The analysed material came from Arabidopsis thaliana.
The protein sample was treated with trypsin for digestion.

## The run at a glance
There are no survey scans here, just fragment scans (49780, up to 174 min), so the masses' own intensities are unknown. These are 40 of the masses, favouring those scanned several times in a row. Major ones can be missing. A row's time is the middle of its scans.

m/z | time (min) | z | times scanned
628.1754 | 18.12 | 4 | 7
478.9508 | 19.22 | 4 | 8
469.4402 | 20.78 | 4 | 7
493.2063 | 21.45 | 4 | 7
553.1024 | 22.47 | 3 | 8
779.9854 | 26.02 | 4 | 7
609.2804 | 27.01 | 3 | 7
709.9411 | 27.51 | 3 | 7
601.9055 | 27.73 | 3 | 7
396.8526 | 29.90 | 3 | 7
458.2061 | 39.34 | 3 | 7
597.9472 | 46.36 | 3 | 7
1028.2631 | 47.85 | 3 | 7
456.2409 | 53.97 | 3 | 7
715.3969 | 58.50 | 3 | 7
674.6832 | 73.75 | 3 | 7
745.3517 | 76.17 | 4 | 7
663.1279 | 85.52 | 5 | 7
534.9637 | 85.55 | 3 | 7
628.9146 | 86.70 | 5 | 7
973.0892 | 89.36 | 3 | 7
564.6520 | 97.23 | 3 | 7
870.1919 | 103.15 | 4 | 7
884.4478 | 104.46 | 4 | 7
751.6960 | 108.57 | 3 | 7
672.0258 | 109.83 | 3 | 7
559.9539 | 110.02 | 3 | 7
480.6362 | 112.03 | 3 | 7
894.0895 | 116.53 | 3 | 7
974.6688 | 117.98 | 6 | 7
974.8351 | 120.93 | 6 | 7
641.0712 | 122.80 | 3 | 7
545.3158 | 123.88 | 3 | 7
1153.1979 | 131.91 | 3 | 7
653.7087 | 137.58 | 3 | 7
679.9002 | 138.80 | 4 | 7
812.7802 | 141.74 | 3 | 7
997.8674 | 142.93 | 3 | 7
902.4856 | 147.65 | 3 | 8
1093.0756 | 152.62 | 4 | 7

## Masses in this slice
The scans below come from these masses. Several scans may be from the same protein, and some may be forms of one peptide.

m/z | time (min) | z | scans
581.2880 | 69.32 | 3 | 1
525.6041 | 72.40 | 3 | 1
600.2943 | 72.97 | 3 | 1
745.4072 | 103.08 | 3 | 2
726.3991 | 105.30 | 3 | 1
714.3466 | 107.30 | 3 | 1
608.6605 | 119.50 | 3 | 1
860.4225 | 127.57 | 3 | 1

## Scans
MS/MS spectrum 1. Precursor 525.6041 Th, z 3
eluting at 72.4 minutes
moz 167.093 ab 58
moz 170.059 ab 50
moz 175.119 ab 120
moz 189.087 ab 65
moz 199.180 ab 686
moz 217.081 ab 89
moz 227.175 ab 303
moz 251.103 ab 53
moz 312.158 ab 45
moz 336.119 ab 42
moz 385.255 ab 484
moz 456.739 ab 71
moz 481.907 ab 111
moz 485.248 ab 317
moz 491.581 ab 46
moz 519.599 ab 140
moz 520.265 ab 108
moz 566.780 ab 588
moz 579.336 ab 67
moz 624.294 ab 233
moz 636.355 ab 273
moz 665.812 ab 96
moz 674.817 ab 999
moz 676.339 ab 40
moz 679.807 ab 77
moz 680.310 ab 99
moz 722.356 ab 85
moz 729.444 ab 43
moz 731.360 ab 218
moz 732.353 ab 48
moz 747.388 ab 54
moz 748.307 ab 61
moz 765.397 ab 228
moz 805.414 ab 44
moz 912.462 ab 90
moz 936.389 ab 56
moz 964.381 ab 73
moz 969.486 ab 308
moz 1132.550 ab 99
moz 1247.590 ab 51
Matched peaks: y(1) +R (175.12) | y(3) +PL (385.26) | y(4) +H(+57.02) (579.34) | y(5) +G (636.36) | y(6) +E (765.40) | y(7) +F (912.46) | y(7)²⁺ (456.74) | y(8) +G (969.49) | y(8)²⁺ (485.25) | y(9) +Y (1132.55) | y(9)²⁺ (566.78) | y(10) +D (1247.59) | y(10)²⁺ (624.29) | y(11)²⁺ +T (674.82) | y(12)²⁺ +L (731.36) | b(2) +IL (227.18) | y(6)-H2O (747.39) | y(11)-H2O²⁺ (665.81) | y(12)-H2O²⁺ (722.36) | a(2) (199.18) | precursor-H2O³⁺ (519.60) | internal TD-CO (189.09) | internal TD (217.08) | internal DYG (336.12)
Assignment: ILTDYGFEGH(+57.02)PLR
Estimated confidence: 90%
Not ruled out: none

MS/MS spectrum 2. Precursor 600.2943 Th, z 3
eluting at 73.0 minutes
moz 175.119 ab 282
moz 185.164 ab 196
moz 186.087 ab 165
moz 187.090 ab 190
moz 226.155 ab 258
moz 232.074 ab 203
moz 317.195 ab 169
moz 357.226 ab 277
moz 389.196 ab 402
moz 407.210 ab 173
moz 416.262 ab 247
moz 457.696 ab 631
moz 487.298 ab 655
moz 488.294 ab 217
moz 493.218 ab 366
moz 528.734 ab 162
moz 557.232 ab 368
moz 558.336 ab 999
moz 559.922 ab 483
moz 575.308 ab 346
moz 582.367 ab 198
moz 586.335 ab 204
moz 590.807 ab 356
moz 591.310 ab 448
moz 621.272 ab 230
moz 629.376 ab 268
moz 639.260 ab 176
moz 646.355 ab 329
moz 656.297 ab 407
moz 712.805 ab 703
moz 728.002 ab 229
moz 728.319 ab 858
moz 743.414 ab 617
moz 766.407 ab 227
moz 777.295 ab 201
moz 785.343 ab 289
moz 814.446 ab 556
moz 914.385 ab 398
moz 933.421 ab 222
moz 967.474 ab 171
Matched peaks: y(1) +R (175.12) | y(3) +AA (317.20) | y(4) +V (416.26) | y(5) +A (487.30) | y(6) +A (558.34) | y(7) +A (629.38) | y(8) +N (743.41) | y(9) +A (814.45) | b(4) (557.23) | b(5) +V (656.30) | b(6) +E (785.34) | b(7) +E (914.39)
Assignment: NQQE(+57.02)VEEAANAAAVAAR
Estimated confidence: 45%
Not ruled out: (+57.02)-NQQEVEEAANAAAVAAR (15%); anything else (40%)

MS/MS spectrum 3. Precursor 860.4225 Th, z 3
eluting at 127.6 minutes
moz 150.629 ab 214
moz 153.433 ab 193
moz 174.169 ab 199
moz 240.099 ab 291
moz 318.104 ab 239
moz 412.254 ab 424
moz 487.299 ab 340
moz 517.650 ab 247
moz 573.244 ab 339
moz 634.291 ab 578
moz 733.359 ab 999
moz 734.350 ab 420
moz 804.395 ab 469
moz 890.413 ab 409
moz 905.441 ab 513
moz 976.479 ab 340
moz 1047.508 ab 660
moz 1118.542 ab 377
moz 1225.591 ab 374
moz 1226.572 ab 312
Matched peaks: y(7) (634.29) | y(8) +V (733.36) | y(9) +A (804.40) | y(10) +T (905.44) | y(11) +A (976.48) | y(12) +A (1047.51) | y(13) +A (1118.54) | y(25)²⁺ (1225.59) | b(7) (890.41) | b(2)-H2O (240.10) | b(4)-H2O (573.24) | internal ALNL (412.25)
Assignment: EQWFLDALNLGSSAAATAVSNGGSGR
Estimated confidence: 90%
Not ruled out: none

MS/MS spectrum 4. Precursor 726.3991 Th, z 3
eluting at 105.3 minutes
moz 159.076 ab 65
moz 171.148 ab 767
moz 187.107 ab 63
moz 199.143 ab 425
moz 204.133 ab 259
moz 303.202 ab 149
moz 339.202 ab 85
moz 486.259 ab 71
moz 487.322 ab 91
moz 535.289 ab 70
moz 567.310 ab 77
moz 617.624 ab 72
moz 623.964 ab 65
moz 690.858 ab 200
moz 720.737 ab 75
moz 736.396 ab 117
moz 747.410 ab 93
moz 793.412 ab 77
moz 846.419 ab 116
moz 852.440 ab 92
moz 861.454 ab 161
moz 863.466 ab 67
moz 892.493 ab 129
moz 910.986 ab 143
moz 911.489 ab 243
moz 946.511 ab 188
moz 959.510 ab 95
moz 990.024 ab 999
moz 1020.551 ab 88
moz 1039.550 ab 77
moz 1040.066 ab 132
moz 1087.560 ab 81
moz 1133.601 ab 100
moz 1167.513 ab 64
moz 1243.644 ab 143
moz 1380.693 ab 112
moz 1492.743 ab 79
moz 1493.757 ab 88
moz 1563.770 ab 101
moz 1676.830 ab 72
Matched peaks: y(2) +GK (204.13) | y(3) +V (303.20) | y(5) +AL (487.32) | y(8) +DED (846.42) | y(9) +I (959.51) | y(10) +Q (1087.56) | y(12) +GV (1243.64) | y(13)²⁺ +H (690.86) | y(16)²⁺ +EVL (861.45) | y(17)²⁺ +V (910.99) | y(18)²⁺ +A (946.51) | y(19)²⁺ +S (990.02) | y(20)²⁺ +V (1039.55) | b(2) +VV (199.14) | y(2)-NH3 (187.11) | y(16)-H2O²⁺ (852.44) | b(4)-H2O (339.20) | b(6)-H2O (567.31) | a(2) (171.15) | internal SA (159.08) | y(17)²⁺ isotope (911.49)
Assignment: VVSAVEVLHGVQIDEDALVGK
Estimated confidence: 99%
Not ruled out: none

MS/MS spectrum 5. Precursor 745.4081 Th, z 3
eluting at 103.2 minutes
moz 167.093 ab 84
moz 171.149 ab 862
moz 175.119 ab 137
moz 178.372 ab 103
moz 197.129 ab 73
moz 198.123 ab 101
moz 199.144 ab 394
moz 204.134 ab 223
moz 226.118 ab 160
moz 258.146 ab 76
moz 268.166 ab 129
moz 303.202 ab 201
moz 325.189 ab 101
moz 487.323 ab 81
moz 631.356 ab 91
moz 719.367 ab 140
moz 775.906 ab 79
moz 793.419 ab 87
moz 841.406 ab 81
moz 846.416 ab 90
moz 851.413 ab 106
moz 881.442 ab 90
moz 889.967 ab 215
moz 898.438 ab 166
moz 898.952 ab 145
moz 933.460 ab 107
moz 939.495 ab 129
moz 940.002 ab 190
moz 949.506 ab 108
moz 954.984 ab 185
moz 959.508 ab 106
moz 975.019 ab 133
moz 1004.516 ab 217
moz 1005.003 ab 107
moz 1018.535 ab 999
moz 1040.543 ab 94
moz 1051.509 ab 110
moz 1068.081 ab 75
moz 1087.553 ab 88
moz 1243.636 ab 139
Relative to scan 4, the neutral mass is about 57.03 Da heavier. Shared peaks include that scan's b(2), y(2), y(3), y(5), y(8), y(9), y(10) and y(12). Shifted by that mass, divided by the ion's charge: scan 4's y(13)²⁺ to 719.37, y(16)²⁺ to 889.97, y(17)²⁺ to 939.50, y(18)²⁺ to 975.02, y(19)²⁺ to 1018.54.
Matched peaks: y(2) +GK (204.13) | y(3) +V (303.20) | y(5) +AL (487.32) | y(8) +DED (846.42) | y(9) +I (959.51) | y(10) +Q (1087.55) | y(12) +GV (1243.64) | y(13)²⁺ +H(+57.02) (719.37) | y(14)²⁺ +L (775.91) | y(16)²⁺ +EV (889.97) | y(17)²⁺ +V (939.50) | y(18)²⁺ +A (975.02) | y(19)²⁺ +S (1018.54) | b(2) +VV (199.14) | y(16)-NH3²⁺ (881.44) | b(3)-H2O (268.17) | a(2) (171.15) | internal VSA (258.15) | y(17)²⁺ isotope (940.00)
Assignment: VVSAVEVLH(+57.02)GVQIDEDALVGK
Estimated confidence: 75%
Not ruled out: anything else (25%)

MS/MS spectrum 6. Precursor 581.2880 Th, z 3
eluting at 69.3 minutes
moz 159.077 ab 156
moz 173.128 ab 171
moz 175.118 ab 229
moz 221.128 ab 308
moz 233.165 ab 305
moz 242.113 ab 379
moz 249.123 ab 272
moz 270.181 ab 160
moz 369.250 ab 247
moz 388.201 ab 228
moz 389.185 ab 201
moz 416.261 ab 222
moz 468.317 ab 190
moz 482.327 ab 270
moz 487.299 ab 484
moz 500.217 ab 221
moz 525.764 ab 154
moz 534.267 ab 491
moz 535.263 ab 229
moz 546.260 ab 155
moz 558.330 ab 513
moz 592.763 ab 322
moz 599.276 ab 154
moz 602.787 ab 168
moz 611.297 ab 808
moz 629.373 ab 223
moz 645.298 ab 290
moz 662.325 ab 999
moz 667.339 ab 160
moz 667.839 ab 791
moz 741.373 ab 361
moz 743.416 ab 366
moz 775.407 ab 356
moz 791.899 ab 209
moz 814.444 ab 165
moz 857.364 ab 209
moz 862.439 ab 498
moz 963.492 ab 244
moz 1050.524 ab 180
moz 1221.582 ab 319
Matched peaks: y(1) +R (175.12) | y(4) +VAA (416.26) | y(5) +A (487.30) | y(6) +A (558.33) | y(7) +A (629.37) | y(8) +N (743.42) | y(9) +A (814.44) | b(4) (500.22) | b(5) +V (599.28) | b(7) +EE (857.36) | y(15)-H2O²⁺ (741.37)
Assignment: NQQEVEEAANAAAVAAR
Estimated confidence: 99%
Not ruled out: none

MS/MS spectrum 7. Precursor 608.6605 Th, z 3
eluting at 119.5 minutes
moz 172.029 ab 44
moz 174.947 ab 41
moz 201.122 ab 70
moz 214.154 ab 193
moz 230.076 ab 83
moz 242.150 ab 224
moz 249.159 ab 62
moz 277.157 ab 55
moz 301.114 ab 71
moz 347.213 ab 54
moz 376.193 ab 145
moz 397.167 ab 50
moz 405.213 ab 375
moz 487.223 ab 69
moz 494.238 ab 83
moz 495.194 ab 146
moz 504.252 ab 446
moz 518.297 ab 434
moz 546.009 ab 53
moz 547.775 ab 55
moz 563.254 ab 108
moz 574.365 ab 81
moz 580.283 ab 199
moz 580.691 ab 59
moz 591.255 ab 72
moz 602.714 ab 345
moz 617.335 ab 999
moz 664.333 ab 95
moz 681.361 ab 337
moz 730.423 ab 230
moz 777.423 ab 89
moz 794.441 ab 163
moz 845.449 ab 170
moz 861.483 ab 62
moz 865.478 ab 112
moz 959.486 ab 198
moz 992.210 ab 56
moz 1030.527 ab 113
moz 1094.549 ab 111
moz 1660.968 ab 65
Matched peaks: y(3) +NSR (376.19) | y(4) +Q (504.25) | y(5) +L (617.34) | y(6) +I (730.42) | y(7) +D (845.45) | y(8) +N (959.49) | y(9) +A (1030.53) | b(2) +(+57.02)-LA (242.15) | b(3) +Y (405.21) | b(4) +L (518.30) | b(5) +Y (681.36) | b(6) +L (794.44) | b(7) +A (865.48) | b(9) +ND (1094.55) | y(4)-NH3 (487.22) | a(2) (214.15) | internal ND (230.08) | internal AND (301.11)
Assignment: (+57.02)-LAYLYLANDILQNSR
Estimated confidence: 70%
Not ruled out: anything else (30%)

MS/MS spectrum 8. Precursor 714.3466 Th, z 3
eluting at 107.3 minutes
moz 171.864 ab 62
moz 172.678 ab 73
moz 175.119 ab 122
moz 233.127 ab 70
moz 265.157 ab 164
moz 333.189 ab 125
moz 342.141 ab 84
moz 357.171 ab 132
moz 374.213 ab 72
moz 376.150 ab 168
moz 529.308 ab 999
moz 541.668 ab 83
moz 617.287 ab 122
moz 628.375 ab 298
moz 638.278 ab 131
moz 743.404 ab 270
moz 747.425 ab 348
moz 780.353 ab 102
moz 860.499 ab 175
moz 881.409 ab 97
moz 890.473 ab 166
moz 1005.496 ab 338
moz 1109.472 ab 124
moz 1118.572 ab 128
Matched peaks: y(1) +R (175.12) | y(3) +GT (333.19) | y(5) +PV (529.31) | y(5)²⁺ (265.16) | y(6) +V (628.38) | y(7) +D (743.40) | y(8) +F (890.47) | y(9) +D (1005.50) | y(10) +L (1118.57) | b(6) (617.29) | b(7) +Y (780.35) | internal PYD (376.15) | internal PYDVY (638.28)
Assignment: AAPYDVYDQLDFDVPVGTR
Estimated confidence: 99%
Not ruled out: none

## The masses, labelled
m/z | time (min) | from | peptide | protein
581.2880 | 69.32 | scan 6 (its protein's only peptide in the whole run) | NQQEVEEAANAAAVAAR | BRM (rests on one peptide)
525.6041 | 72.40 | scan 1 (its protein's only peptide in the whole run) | ILTDYGFEGH(+57.02)PLR | NAD9 (rests on one peptide)
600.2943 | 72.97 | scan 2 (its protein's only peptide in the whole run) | NQQE(+57.02)VEEAANAAAVAAR (only a guess) | BRM, if the peptide is right (rests on one peptide)
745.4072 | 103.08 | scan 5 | VVSAVEVLH(+57.02)GVQIDEDALVGK (uncertain) | CID domain-containing protein (A0A5S9XG06), if the peptide is right
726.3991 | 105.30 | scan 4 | VVSAVEVLHGVQIDEDALVGK | CID domain-containing protein (A0A5S9XG06)
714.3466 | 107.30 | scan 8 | AAPYDVYDQLDFDVPVGTR | NAD7
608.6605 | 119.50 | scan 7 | (+57.02)-LAYLYLANDILQNSR (uncertain) | CID domain-containing protein (A0A5S9XG06), if the peptide is right
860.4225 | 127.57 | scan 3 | EQWFLDALNLGSSAAATAVSNGGSGR | AT4g05150/C17L7_70 (Q940N7)